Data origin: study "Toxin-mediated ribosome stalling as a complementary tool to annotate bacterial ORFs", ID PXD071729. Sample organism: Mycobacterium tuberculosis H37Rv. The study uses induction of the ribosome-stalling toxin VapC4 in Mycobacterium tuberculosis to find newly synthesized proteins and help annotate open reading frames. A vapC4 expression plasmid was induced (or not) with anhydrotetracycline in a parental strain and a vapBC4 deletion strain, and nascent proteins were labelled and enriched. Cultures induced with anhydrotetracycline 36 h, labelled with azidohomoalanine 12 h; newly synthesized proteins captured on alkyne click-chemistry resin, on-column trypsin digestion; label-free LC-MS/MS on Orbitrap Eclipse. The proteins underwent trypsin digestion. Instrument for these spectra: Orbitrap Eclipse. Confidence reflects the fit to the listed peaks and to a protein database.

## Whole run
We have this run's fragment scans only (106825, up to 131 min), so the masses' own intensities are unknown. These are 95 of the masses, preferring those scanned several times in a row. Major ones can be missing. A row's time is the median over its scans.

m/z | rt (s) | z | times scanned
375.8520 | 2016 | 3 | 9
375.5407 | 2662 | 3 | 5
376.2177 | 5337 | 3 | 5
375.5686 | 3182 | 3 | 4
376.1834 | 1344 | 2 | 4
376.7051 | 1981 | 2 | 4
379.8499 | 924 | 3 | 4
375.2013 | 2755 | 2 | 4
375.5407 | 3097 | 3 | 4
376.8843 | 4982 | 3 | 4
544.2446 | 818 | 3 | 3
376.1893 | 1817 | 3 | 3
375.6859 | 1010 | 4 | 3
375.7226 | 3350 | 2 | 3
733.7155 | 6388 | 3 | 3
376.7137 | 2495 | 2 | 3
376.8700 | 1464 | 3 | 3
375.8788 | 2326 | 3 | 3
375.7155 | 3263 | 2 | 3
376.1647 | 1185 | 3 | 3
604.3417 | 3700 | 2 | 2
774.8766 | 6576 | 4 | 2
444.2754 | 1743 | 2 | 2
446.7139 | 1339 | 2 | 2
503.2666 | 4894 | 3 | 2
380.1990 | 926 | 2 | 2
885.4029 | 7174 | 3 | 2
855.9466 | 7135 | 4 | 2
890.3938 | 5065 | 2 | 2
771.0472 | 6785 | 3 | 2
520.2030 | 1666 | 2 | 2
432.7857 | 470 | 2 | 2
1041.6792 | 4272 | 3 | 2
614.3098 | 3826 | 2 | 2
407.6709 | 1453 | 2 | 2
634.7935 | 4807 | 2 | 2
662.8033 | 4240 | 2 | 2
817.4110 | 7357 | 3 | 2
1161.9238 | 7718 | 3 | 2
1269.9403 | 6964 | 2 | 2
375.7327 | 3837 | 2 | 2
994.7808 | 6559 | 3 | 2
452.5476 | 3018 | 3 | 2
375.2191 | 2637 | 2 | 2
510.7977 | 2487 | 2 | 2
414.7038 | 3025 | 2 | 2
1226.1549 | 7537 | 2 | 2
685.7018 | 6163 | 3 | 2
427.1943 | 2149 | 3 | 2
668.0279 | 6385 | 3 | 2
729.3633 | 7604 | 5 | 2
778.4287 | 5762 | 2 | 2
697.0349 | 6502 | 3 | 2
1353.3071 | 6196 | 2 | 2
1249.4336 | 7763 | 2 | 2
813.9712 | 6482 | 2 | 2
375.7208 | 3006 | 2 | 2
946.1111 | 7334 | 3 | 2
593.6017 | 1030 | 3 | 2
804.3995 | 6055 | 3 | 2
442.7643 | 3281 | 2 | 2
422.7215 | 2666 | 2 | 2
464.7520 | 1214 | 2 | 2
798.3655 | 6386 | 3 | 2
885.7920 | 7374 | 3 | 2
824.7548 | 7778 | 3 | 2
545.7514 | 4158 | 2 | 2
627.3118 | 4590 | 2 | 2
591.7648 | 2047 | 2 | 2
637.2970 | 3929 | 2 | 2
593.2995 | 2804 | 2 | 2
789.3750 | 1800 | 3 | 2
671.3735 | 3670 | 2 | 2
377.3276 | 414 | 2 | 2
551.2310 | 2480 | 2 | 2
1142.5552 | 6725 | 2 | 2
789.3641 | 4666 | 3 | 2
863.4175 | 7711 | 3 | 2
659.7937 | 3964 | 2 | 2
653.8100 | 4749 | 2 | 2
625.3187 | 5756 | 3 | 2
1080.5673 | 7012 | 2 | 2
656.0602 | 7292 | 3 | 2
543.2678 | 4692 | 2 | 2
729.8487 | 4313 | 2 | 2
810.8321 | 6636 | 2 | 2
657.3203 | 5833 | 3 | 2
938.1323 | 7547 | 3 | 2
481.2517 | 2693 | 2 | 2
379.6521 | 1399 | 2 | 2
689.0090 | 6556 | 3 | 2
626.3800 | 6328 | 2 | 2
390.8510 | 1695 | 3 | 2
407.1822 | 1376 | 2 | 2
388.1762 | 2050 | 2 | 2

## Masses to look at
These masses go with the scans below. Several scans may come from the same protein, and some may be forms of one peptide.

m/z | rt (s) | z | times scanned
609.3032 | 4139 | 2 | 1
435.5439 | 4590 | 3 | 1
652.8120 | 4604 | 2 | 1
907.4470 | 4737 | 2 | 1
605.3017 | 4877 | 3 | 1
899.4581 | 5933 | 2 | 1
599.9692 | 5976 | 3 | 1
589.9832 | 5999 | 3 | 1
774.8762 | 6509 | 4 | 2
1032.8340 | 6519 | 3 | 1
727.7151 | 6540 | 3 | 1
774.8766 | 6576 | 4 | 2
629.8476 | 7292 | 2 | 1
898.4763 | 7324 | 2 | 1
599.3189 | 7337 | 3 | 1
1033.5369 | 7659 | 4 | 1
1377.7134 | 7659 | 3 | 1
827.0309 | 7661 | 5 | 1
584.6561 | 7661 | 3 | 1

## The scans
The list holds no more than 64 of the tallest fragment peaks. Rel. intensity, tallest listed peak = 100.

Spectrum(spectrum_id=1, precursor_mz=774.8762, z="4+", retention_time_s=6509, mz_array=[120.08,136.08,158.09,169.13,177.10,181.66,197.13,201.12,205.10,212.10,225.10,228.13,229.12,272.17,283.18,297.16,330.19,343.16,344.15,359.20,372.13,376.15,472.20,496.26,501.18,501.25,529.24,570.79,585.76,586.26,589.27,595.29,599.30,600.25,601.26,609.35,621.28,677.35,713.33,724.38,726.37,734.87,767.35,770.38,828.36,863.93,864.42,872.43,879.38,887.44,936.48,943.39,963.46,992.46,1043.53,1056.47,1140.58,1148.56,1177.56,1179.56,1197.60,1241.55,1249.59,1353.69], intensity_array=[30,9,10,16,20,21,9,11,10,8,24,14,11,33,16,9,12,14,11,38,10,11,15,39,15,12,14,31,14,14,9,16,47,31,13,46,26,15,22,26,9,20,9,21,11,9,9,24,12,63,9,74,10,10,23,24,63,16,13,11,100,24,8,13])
Candidates, best first:
1. SHM[Oxidation]EVLDDLNAIGFANGVGPGVYDIHSPR, 99%
Source protein: 5-methyltetrahydropteroyltriglutamate--homocysteine methyltransferase (metE, P9WK07)
Assignments:
120.08: imm. F
136.08: imm. Y
158.09: y1-NH3
177.10: internal-GF-CO
201.12: internal-EV-CO
205.10: internal-GF
212.10: internal-GPG
225.10: b2
228.13: internal-LN
229.12: internal-EV
272.17: y2
343.16: internal-DLN
359.20: y3
372.13: b3
376.15: internal-M[Oxidation]EV
472.20: b8++
496.26: y4
501.18: b4
529.24: internal-YDIH
570.79: y10++
585.76: b10++
586.26: b10++ isotope
599.30: y11++
600.25: b5
609.35: y5
621.28: b11++
677.35: y13++
713.33: b6
724.38: y6
828.36: b7
879.38: b8-CH4SO
887.44: y7
943.39: b8
992.46: b9-CH4SO
1043.53: y9
1056.47: b9
1140.58: y10
1177.56: b11-CH4SO
1197.60: y11
1241.55: b11
1353.69: y13
Another precursor seems to contribute: WLHGTGDPVITPDLLDGYAER (3+), giving y5 595.29, b7 767.35, y8 936.48, b9 963.46, y10 1148.56

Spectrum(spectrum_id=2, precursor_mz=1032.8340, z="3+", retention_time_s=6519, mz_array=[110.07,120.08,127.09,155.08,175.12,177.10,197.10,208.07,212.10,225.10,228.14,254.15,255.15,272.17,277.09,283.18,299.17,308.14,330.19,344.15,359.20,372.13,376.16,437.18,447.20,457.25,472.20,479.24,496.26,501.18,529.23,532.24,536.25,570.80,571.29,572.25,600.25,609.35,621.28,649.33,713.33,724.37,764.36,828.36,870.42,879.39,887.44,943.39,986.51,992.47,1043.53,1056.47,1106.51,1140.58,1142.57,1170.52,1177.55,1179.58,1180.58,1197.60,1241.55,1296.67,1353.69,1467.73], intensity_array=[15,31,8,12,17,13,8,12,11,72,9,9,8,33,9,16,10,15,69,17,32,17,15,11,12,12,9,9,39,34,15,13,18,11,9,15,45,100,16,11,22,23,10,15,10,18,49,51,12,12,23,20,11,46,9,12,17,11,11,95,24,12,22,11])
Same neutral mass as scan 1, in a different charge state and at about the same time. The peaks in common include scan 1's y5, y6, y7, y9, y10, y10++, y11 and y13.
Candidates, best first:
1. SHM[Oxidation]EVLDDLNAIGFANGVGPGVYDIHSPR, 99%
Source protein: 5-methyltetrahydropteroyltriglutamate--homocysteine methyltransferase (metE, P9WK07)
Assignments:
110.07: imm. H
120.08: imm. F
127.09: internal-GP-CO
155.08: internal-GP
175.12: y1
197.10: a2
212.10: internal-GPG
225.10: b2
228.14: internal-LN
254.15: internal-VGP
255.15: y2-NH3
272.17: y2
277.09: internal-M[Oxidation]E
299.17: internal-LNA
308.14: b3-CH4SO
344.15: internal-LDD
359.20: y3
372.13: b3
376.16: internal-M[Oxidation]EV
437.18: b4-CH4SO
472.20: b8++
479.24: y4-NH3
496.26: y4
501.18: b4
532.24: internal-PGVYD
536.25: b5-CH4SO
570.80: y10++
572.25: a5
600.25: b5
609.35: y5
621.28: b11++
649.33: b6-CH4SO
713.33: b6
724.37: y6
764.36: b7-CH4SO
828.36: b7
870.42: y7-NH3
879.39: b8-CH4SO
887.44: y7
943.39: b8
986.51: y8
992.47: b9-CH4SO
1043.53: y9
1056.47: b9
1106.51: b10-CH4SO
1140.58: y10
1170.52: b10
1177.55: b11-CH4SO
1179.58: y11-H2O
1180.58: y11-NH3
1197.60: y11
1241.55: b11
1296.67: y12
1353.69: y13
1467.73: y14

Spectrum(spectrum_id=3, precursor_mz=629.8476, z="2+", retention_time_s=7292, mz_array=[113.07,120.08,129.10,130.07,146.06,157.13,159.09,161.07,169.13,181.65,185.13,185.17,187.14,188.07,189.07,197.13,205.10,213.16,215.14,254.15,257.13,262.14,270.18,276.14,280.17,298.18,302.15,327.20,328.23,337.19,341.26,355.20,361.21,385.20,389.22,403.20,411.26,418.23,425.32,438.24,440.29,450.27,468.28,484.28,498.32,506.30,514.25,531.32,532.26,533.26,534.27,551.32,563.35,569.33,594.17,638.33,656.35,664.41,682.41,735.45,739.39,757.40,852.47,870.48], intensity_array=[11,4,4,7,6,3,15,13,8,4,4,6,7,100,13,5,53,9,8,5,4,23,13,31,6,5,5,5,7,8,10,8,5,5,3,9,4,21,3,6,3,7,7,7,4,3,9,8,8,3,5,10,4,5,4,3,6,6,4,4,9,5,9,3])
Candidates, best first:
1. GMLTGPVTILAW, 99%
Source protein: 5-methyltetrahydropteroyltriglutamate--homocysteine methyltransferase (metE, P9WK07)
Assignments:
159.09: imm. W
161.07: a2
189.07: b2
205.10: y1
254.15: internal-GPV
276.14: y2
280.17: internal-PVT-H2O
298.18: internal-PVT
302.15: b3
328.23: internal-TIL
355.20: internal-TGPV
389.22: y3
403.20: b4
638.33: b7-H2O
656.35: b7
739.39: b8-H2O
757.40: b8
852.47: b9-H2O
870.48: b9

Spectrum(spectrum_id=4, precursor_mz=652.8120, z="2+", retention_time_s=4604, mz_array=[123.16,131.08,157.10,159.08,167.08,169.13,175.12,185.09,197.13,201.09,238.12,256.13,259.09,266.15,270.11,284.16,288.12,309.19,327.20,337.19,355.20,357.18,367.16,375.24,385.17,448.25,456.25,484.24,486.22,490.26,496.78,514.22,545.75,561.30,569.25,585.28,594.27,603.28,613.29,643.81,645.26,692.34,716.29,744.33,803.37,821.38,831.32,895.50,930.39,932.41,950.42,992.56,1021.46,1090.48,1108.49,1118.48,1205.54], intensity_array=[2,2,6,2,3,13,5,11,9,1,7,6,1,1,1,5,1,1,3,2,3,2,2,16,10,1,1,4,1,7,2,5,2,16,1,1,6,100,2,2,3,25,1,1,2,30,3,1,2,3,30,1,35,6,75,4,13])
Candidates, best first:
1. VPSAEEMADSLR, 99%
Source protein: 5-methyltetrahydropteroyltriglutamate--homocysteine methyltransferase (metE, P9WK07)
Assignments:
131.08: internal-SA-CO
157.10: internal-PS-CO
159.08: internal-SA
167.08: internal-PS-H2O
169.13: a2
175.12: y1
185.09: internal-PS
197.13: b2
201.09: internal-AE
238.12: internal-PSA-H2O
256.13: internal-PSA
259.09: internal-EE
266.15: b3-H2O
270.11: internal-SAE-H2O
284.16: b3
288.12: internal-SAE
327.20: a4
337.19: b4-H2O
355.20: b4
375.24: y3
385.17: internal-PSAE
456.25: a5
484.24: b5
490.26: y4
514.22: internal-PSAEE
545.75: y10-H2O++
561.30: y5
594.27: y11-H2O++
603.28: y11++
613.29: b6
643.81: precursor-H2O++
645.26: internal-PSAEEM
692.34: y6
744.33: b7
803.37: y7-H2O
821.38: y7
930.39: b9
932.41: y8-H2O
950.42: y8
1021.46: y9
1090.48: y10-H2O
1108.49: y10
1205.54: y11

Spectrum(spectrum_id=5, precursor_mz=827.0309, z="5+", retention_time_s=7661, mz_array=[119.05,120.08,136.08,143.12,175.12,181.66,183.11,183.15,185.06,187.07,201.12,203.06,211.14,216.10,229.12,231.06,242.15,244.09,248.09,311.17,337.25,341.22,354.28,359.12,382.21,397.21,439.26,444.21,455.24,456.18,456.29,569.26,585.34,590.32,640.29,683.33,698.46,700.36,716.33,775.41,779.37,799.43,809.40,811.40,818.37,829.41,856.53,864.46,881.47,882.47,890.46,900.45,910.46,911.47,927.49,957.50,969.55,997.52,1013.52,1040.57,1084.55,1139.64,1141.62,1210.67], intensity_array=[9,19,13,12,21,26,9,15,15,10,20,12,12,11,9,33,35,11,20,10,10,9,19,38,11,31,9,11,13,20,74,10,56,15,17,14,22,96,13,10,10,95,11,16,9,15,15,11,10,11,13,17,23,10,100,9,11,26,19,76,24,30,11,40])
Candidates, best first:
1. DDQPLADTANQVALAIRDETVDLQSAGIAVIQVDEPALR, 90%
Source protein: 5-methyltetrahydropteroyltriglutamate--homocysteine methyltransferase (metE, P9WK07)
Assignments:
175.12: y1
183.11: internal-TV-H2O
183.15: internal-PL-CO
187.07: internal-AD
201.12: internal-TV
203.06: a2
211.14: internal-PL
216.10: internal-QS
229.12: internal-DL
231.06: b2
242.15: internal-LQ
244.09: internal-DQ
341.22: internal-VIQ
359.12: b3
397.21: internal-PLAD
439.26: y4-NH3
444.21: internal-DLQS
455.24: y8-H2O++
456.18: b4
456.29: y4
569.26: b5
585.34: y5
640.29: b6
700.36: y6
799.43: y7
910.46: y8-NH3
927.49: y8
1040.57: y9
1139.64: y10
1210.67: y11

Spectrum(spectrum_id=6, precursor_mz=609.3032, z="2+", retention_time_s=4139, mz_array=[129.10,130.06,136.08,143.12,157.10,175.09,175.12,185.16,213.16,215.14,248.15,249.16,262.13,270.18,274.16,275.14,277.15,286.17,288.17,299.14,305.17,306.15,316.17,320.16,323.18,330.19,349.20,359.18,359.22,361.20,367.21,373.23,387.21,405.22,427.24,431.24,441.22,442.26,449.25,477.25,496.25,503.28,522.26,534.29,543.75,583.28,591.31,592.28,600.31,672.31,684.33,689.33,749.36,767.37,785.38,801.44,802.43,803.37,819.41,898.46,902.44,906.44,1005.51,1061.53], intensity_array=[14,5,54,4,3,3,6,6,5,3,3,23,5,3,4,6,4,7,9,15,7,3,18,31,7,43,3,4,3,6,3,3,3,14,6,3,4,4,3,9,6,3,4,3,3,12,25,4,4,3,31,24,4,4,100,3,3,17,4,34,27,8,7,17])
Candidates, best first:
1. LW[Oxidation]VNPDC[Carbamidomethyl]GLK, 75%
2. other, 25%
Source protein: 5-methyltetrahydropteroyltriglutamate--homocysteine methyltransferase (metE, P9WK07), if the peptide is right
Assignments:
129.10: y1-H2O
288.17: a2
316.17: b2
477.25: y4
543.75: y9-H2O++
689.33: y6
803.37: y7
902.44: y8

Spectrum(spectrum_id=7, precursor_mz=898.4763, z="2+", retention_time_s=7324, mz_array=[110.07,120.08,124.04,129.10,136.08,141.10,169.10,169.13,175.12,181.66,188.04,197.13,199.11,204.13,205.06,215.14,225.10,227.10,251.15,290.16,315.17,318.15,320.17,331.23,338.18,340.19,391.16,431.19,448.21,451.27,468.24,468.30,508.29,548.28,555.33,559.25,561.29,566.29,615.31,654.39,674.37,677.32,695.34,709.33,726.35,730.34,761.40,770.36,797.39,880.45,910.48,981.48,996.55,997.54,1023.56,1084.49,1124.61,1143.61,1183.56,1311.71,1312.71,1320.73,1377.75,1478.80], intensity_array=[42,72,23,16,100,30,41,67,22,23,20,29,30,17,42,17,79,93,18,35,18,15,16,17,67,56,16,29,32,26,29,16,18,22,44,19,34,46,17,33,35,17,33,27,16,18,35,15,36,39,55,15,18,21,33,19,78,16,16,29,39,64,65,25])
Candidates, best first:
1. GM[Oxidation]LTGPVTILAW[Dioxidation]SFVR, 90%
Source protein: 5-methyltetrahydropteroyltriglutamate--homocysteine methyltransferase (metE, P9WK07)
Assignments:
120.08: imm. F
175.12: y1
205.06: b2
318.15: b3
508.29: y4
709.33: y5-NH3
726.35: y5
797.39: y6
910.48: y7
1023.56: y8
1124.61: y9
1320.73: y11
1377.75: y12
1478.80: y13

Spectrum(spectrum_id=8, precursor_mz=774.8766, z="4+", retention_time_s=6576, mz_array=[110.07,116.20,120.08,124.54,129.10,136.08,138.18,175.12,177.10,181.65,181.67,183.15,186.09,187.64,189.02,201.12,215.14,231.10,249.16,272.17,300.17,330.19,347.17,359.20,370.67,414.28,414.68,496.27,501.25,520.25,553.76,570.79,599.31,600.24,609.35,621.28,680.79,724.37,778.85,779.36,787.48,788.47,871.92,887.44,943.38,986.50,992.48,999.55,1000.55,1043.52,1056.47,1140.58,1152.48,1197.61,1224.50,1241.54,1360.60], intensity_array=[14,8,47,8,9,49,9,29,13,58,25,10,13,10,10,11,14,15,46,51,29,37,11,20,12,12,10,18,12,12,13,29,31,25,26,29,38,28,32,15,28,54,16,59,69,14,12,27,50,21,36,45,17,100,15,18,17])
The same precursor as scan 1. Recurring here: that scan's y5, y6, y7, y9, y10, y10++, y11 and y11++.
Candidates, best first:
1. SHM[Oxidation]EVLDDLNAIGFANGVGPGVYDIHSPR, 99%
Source protein: 5-methyltetrahydropteroyltriglutamate--homocysteine methyltransferase (metE, P9WK07)
Assignments:
110.07: imm. H
120.08: imm. F
136.08: imm. Y
175.12: y1
186.09: internal-NA
272.17: y2
359.20: y3
414.68: b7++
496.27: y4
570.79: y10++
599.31: y11++
600.24: b5
609.35: y5
621.28: b11++
724.37: y6
871.92: y17++
887.44: y7
943.38: b8
986.50: y8
1043.52: y9
1056.47: b9
1140.58: y10
1197.61: y11
1224.50: b11-NH3
1241.54: b11

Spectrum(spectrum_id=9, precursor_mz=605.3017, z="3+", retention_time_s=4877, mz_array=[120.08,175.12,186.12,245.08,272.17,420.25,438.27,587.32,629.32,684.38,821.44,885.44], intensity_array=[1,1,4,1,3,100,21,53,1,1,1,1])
Candidates, best first:
1. NVDEVTASLHNM[Oxidation]VAAAR, 60%
2. other, 40%
Source protein: 5-methyltetrahydropteroyltriglutamate--homocysteine methyltransferase (metE, P9WK07), if the peptide is right
Assignments:
175.12: y1
186.12: a2
629.32: y12++
684.38: y7-CH4SO
821.44: y8-CH4SO
885.44: y8

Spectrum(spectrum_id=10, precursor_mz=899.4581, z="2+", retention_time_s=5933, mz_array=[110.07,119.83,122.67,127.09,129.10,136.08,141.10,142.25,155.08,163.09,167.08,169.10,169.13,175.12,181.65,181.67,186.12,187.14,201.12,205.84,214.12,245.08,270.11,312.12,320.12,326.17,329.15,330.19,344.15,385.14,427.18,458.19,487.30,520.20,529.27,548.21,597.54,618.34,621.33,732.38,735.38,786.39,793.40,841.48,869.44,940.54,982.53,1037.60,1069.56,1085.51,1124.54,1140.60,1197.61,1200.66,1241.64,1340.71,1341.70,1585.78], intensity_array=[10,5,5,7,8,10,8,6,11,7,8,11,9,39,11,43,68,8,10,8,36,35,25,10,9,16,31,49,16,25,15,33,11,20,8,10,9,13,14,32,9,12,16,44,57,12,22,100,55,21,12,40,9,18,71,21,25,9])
Candidates, best first:
1. NVDEVTASLHNMVAAAR, 90%
Source protein: 5-methyltetrahydropteroyltriglutamate--homocysteine methyltransferase (metE, P9WK07)
Assignments:
110.07: imm. H
175.12: y1
186.12: a2
201.12: internal-VT
214.12: b2
245.08: internal-DE
312.12: b3-NH3
329.15: b3
344.15: internal-VDE
458.19: b4
487.30: y5
618.34: y6
621.33: y12++
732.38: y7
735.38: y14++
869.44: y8
982.53: y9
1069.56: y10
1140.60: y11
1241.64: y12
1340.71: y13

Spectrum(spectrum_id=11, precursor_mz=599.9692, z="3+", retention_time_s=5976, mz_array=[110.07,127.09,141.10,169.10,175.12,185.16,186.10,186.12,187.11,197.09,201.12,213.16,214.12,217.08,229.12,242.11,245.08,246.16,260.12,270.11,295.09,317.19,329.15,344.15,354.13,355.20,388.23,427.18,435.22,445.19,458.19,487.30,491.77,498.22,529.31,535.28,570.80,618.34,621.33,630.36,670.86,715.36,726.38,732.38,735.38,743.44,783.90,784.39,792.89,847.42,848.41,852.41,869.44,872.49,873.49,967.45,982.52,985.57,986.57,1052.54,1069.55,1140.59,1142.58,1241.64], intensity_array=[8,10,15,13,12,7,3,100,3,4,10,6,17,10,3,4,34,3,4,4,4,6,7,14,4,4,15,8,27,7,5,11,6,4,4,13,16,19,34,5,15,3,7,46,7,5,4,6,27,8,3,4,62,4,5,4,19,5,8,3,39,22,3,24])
Same neutral mass as scan 10, in a different charge state. Recurring here: that scan's y7, y8, y9, y10, y11, y12, y12++ and y14++.
Candidates, best first:
1. NVDEVTASLHNMVAAAR, 99%
Source protein: 5-methyltetrahydropteroyltriglutamate--homocysteine methyltransferase (metE, P9WK07)
Assignments:
110.07: imm. H
175.12: y1
186.10: y4-NH3++
186.12: a2
197.09: b2-NH3
201.12: internal-VT
214.12: b2
217.08: internal-DE-CO
229.12: internal-EV
242.11: internal-TAS-H2O
245.08: internal-DE
246.16: y2
260.12: internal-TAS
317.19: y3
329.15: b3
344.15: internal-VDE
388.23: y4
435.22: y8++
445.19: internal-DEVT
458.19: b4
487.30: y5
491.77: y9++
535.28: y10++
570.80: y11++
618.34: y6
621.33: y12++
670.86: y13++
715.36: y7-NH3
726.38: y14-H2O++
732.38: y7
735.38: y14++
783.90: y15-H2O++
792.89: y15++
852.41: y8-NH3
869.44: y8
982.52: y9
1052.54: y10-NH3
1069.55: y10
1140.59: y11
1241.64: y12

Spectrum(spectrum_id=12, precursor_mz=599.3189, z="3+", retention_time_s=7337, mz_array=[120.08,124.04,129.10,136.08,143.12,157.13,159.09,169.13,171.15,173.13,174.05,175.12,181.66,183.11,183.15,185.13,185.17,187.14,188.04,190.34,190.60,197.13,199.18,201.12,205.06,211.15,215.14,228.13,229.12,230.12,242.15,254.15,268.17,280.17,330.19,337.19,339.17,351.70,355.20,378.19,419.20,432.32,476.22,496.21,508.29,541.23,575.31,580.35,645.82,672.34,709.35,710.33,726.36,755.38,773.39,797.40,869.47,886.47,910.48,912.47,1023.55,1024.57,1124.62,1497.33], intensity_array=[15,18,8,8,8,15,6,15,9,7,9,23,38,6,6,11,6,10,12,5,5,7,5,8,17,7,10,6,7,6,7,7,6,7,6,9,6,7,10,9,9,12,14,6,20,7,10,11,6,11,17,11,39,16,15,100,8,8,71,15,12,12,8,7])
Same neutral mass as scan 7, in a different charge state and at about the same time. The peaks in common include that scan's b2, y1, y4, y5, y6, y7 and y9.
Candidates, best first:
1. GM[Oxidation]LTGPVTILAW[Dioxidation]SFVR, 90%
Source protein: 5-methyltetrahydropteroyltriglutamate--homocysteine methyltransferase (metE, P9WK07)
Assignments:
120.08: imm. F
157.13: internal-LA-CO
159.09: imm. W
169.13: internal-PV-CO
173.13: internal-VT-CO
175.12: y1
183.11: internal-VT-H2O
185.13: internal-LA
187.14: internal-LT-CO
197.13: internal-PV
201.12: internal-VT
205.06: b2
215.14: internal-LT
254.15: b3-CH4SO
355.20: b4-CH4SO
419.20: b4
476.22: b5
508.29: y4
672.34: b7
726.36: y5
755.38: b8-H2O
773.39: b8
797.40: y6
886.47: b9
910.48: y7
1124.62: y9

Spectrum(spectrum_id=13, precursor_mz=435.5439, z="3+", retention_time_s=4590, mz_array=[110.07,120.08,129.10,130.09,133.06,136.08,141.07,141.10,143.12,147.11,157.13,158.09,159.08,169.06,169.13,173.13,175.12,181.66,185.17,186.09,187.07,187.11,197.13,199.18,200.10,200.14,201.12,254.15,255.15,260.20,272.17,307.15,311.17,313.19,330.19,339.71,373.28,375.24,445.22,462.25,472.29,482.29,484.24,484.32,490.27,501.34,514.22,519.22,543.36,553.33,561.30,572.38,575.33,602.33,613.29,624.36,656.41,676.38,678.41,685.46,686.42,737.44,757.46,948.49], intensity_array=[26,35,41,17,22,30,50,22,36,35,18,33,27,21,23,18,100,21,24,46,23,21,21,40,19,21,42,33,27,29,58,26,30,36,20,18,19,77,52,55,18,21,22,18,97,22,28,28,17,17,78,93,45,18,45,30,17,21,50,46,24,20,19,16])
Same neutral mass as scan 4, in a different charge state and at about the same time. Recurring here: that scan's b2, b5, b6, y1, y3, y4 and y5.
Candidates, best first:
1. VPSAEEMADSLR, 99%
Source protein: 5-methyltetrahydropteroyltriglutamate--homocysteine methyltransferase (metE, P9WK07)
Assignments:
158.09: y1-NH3
169.13: a2
175.12: y1
197.13: b2
375.24: y3
484.24: b5
490.27: y4
514.22: internal-PSAEE
561.30: y5
613.29: b6
Another precursor seems to contribute: ANIAQILK (2+), giving y1 147.11, b2 186.09, y2 260.20, y3 373.28, y4 501.34, y5 572.38, y6 685.46

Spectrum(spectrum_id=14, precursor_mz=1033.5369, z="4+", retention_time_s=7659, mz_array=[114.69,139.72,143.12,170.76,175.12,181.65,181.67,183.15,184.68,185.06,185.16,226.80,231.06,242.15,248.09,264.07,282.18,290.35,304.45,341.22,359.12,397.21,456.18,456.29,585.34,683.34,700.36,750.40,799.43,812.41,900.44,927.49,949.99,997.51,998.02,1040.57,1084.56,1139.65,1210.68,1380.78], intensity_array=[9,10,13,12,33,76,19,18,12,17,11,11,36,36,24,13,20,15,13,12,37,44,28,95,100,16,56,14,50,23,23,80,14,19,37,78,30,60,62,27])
Same neutral mass as scan 5, in a different charge state and at about the same time. Recurring here: that scan's y4, y5, y6, y7, y8, y9, y10 and y11.
Candidates, best first:
1. DDQPLADTANQVALAIRDETVDLQSAGIAVIQVDEPALR, 90%
Source protein: 5-methyltetrahydropteroyltriglutamate--homocysteine methyltransferase (metE, P9WK07)
Assignments:
175.12: y1
231.06: b2
242.15: internal-LQ
282.18: internal-PLA
341.22: internal-VIQ
359.12: b3
397.21: internal-PLAD
456.18: b4
456.29: y4
585.34: y5
683.34: y6-NH3
700.36: y6
799.43: y7
927.49: y8
1040.57: y9
1139.65: y10
1210.68: y11
1380.78: y13

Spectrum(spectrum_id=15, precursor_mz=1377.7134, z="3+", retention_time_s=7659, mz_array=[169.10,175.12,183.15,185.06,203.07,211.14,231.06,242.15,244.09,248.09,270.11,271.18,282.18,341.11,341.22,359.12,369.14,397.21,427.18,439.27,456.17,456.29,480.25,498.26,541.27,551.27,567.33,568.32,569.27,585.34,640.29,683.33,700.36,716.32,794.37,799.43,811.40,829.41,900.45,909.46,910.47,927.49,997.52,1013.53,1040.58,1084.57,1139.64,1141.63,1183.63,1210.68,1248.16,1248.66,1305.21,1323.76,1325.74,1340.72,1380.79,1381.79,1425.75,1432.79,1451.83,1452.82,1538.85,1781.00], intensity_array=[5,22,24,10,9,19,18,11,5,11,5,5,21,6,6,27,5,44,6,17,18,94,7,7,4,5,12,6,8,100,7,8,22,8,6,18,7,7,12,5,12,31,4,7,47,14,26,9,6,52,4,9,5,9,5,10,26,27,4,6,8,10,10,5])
Same neutral mass as scan 14, in a different charge state and at about the same time. The peaks in common include that scan's y5, y6, y7, y8, y9, y10, y11 and y13.
Candidates, best first:
1. DDQPLADTANQVALAIRDETVDLQSAGIAVIQVDEPALR, 99%
Source protein: 5-methyltetrahydropteroyltriglutamate--homocysteine methyltransferase (metE, P9WK07)
Assignments:
169.10: internal-PA
175.12: y1
183.15: internal-PL-CO
203.07: a2
211.14: internal-PL
231.06: b2
242.15: internal-LQ
244.09: internal-DQ
271.18: y2-NH3
282.18: internal-PLA
341.11: b3-H2O
341.22: internal-VIQ
359.12: b3
397.21: internal-PLAD
439.27: y4-NH3
456.17: b4
456.29: y4
498.26: internal-PLADT
567.33: y5-H2O
585.34: y5
640.29: b6
683.33: y6-NH3
700.36: y6
799.43: y7
910.47: y8-NH3
927.49: y8
1040.58: y9
1139.64: y10
1210.68: y11
1248.16: y23++
1248.66: y23++ isotope
1323.76: y12
1380.79: y13
1381.79: y13 isotope
1451.83: y14
1452.82: y14 isotope
1538.85: y15

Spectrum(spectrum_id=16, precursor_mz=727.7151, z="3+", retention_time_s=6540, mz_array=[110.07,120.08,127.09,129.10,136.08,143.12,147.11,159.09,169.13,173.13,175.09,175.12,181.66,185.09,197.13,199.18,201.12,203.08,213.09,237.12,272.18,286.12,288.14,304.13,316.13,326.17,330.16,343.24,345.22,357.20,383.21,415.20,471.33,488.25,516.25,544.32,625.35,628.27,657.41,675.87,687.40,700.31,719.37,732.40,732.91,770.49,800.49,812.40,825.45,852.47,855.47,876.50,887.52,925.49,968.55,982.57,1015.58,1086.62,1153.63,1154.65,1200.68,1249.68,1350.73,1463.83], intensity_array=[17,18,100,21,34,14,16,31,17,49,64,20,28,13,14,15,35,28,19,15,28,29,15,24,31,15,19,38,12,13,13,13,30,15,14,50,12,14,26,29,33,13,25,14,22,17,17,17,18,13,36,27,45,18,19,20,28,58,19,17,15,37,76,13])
Candidates, best first:
1. AMTVEWITYAQSLTDKPVK, 99%
Source protein: 5-methyltetrahydropteroyltriglutamate--homocysteine methyltransferase (metE, P9WK07)
Assignments:
129.10: y1-H2O
136.08: imm. Y
147.11: y1
159.09: imm. W
169.13: internal-PV-CO
173.13: internal-TV-CO
175.09: a2
197.13: internal-PV
201.12: internal-TV
203.08: b2
286.12: b3-H2O
288.14: internal-EW-CO
304.13: b3
316.13: internal-EW
343.24: y3
415.20: internal-VEW
471.33: y4
516.25: internal-TVEW
625.35: y11++
675.87: y12++
687.40: y6
700.31: b6-H2O
800.49: y7
825.45: y14++
887.52: y8
1015.58: y9
1086.62: y10
1249.68: y11
1350.73: y12
1463.83: y13
Another precursor seems to contribute: LLQELHAAPLNPDLLGAAVAR (3+), giving y1 175.12, y3 345.22, y6 544.32, y7 657.41, y8 770.49, b8 876.50, y10 982.57, b11 1200.68

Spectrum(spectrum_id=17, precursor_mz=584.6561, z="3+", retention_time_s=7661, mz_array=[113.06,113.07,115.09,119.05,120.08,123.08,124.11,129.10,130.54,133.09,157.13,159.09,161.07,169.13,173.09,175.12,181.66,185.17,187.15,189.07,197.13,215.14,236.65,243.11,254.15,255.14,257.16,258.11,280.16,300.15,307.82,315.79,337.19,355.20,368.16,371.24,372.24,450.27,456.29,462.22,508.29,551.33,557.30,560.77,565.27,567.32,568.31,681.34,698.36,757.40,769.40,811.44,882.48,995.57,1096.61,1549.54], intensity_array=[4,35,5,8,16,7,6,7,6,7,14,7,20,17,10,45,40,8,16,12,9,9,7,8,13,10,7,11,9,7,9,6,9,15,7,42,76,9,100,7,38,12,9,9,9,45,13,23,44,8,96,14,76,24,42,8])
Relative to scan 3, this peptide measures about 493.27 Da heavier. Recurring here: scan 3's b2 and b8. Moved by the same mass: scan 3's y1 to 698.36 (y5 here), y2 to 769.40 (y6 here), y3 to 882.48 (y7 here).
Candidates, best first:
1. GMLTGPVTILAW[Trp->Kynurenin]SFVR, 90%
Source protein: 5-methyltetrahydropteroyltriglutamate--homocysteine methyltransferase (metE, P9WK07)
Assignments:
120.08: imm. F
159.09: imm. W
161.07: a2
169.13: internal-PV-CO
175.12: y1
187.15: internal-LT-CO
189.07: b2
197.13: internal-PV
215.14: internal-LT
254.15: internal-GPV
257.16: y2-NH3
355.20: internal-TGPV
508.29: y4
681.34: y5-NH3
698.36: y5
757.40: b8
769.40: y6
882.48: y7
995.57: y8
1096.61: y9

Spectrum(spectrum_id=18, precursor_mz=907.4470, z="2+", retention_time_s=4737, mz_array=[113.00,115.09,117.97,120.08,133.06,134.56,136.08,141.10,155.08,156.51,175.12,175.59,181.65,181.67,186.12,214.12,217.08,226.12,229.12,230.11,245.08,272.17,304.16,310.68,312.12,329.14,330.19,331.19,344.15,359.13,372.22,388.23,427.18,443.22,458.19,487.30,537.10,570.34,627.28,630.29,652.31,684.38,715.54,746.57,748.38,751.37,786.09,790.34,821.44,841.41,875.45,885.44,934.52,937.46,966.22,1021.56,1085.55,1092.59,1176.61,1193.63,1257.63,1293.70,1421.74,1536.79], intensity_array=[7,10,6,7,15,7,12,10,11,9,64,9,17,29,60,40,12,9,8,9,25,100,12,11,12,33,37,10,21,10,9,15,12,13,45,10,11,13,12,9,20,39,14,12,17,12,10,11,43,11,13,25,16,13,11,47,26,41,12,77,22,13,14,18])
Relative to scan 10, this peptide measures about 15.98 Da heavier. Recurring here: that scan's b2, b3, b4, y1 and y5. Moved by the same mass: scan 10's y8 to 885.44, y10 to 1085.55, y12 to 1257.63.
Candidates, best first:
1. NVDEVTASLHNM[Oxidation]VAAAR, 99%
Source protein: 5-methyltetrahydropteroyltriglutamate--homocysteine methyltransferase (metE, P9WK07)
Assignments:
175.12: y1
186.12: a2
214.12: b2
312.12: b3-NH3
329.14: b3
388.23: y4
443.22: y8++
458.19: b4
487.30: y5
570.34: y6-CH4SO
684.38: y7-CH4SO
748.38: y7
821.44: y8-CH4SO
841.41: y16-H2O++
875.45: precursor-CH4SO++
885.44: y8
934.52: y9-CH4SO
1021.56: y10-CH4SO
1085.55: y10
1092.59: y11-CH4SO
1193.63: y12-CH4SO
1257.63: y12
1421.74: y14-CH4SO

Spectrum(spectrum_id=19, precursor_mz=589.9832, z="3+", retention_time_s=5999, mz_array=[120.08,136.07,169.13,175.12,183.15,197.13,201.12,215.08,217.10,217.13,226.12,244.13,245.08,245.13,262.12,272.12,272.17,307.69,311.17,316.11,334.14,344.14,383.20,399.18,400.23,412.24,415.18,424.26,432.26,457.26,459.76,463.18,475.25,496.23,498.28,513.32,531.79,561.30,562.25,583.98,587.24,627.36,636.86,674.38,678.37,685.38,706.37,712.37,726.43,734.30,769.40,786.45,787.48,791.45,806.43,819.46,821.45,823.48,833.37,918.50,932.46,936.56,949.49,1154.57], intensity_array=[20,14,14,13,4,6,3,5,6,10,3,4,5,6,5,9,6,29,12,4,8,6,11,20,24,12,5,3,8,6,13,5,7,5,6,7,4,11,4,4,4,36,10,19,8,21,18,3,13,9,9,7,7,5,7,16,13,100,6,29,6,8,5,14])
Candidates, best first:
1. C[Pyro-carbamidomethyl]VRPPILYGDVSRPR, 70%
2. other, 30%
Source protein: 5-methyltetrahydropteroyltriglutamate--homocysteine methyltransferase (metE, P9WK07), if the peptide is right
Assignments:
136.07: imm. Y
175.12: y1
215.08: a2
272.12: internal-GDV
272.17: y2
307.69: y5++
399.18: b3
457.26: y12+++
475.25: y8++
496.23: b4
498.28: y4-NH3
531.79: y9++
583.98: precursor-H2O+++
636.86: y11++
678.37: a6
685.38: y12++
706.37: b6
712.37: y6-NH3
769.40: y7-NH3
819.46: b7
932.46: y8-NH3
949.49: y8
1154.57: b10

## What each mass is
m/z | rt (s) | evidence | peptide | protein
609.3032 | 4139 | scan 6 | LW[Oxidation]VNPDC[Carbamidomethyl]GLK (uncertain) | metE, if the peptide is right
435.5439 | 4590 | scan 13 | VPSAEEMADSLR | metE
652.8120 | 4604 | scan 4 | VPSAEEMADSLR | metE
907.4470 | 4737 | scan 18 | NVDEVTASLHNM[Oxidation]VAAAR | metE
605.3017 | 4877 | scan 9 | NVDEVTASLHNM[Oxidation]VAAAR (uncertain) | metE, if the peptide is right
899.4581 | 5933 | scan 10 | NVDEVTASLHNMVAAAR | metE
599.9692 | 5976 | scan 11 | NVDEVTASLHNMVAAAR | metE
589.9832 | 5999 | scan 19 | C[Pyro-carbamidomethyl]VRPPILYGDVSRPR (uncertain) | metE, if the peptide is right
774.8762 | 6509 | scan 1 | SHM[Oxidation]EVLDDLNAIGFANGVGPGVYDIHSPR | metE
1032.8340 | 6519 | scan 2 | SHM[Oxidation]EVLDDLNAIGFANGVGPGVYDIHSPR | metE
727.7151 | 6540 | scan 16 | AMTVEWITYAQSLTDKPVK | metE
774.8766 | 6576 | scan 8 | SHM[Oxidation]EVLDDLNAIGFANGVGPGVYDIHSPR | metE
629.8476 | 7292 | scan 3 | GMLTGPVTILAW | metE
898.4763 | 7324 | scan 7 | GM[Oxidation]LTGPVTILAW[Dioxidation]SFVR | metE
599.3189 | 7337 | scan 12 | GM[Oxidation]LTGPVTILAW[Dioxidation]SFVR | metE
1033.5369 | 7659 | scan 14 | DDQPLADTANQVALAIRDETVDLQSAGIAVIQVDEPALR | metE
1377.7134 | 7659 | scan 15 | DDQPLADTANQVALAIRDETVDLQSAGIAVIQVDEPALR | metE
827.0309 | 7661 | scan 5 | DDQPLADTANQVALAIRDETVDLQSAGIAVIQVDEPALR | metE
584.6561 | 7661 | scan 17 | GMLTGPVTILAW[Trp->Kynurenin]SFVR | metE

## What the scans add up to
- Scans 1, 2, 3, 4, 5, 7, 8, 10, 11, 12, 13, 14, 15, 16, 17 and 18: 7 peptides of 5-methyltetrahydropteroyltriglutamate--homocysteine methyltransferase (metE, P9WK07). These scans cover residues 537-610, 675-715 and 738-754 of its 759 residues. Scans 6, 9 and 19 may belong here too.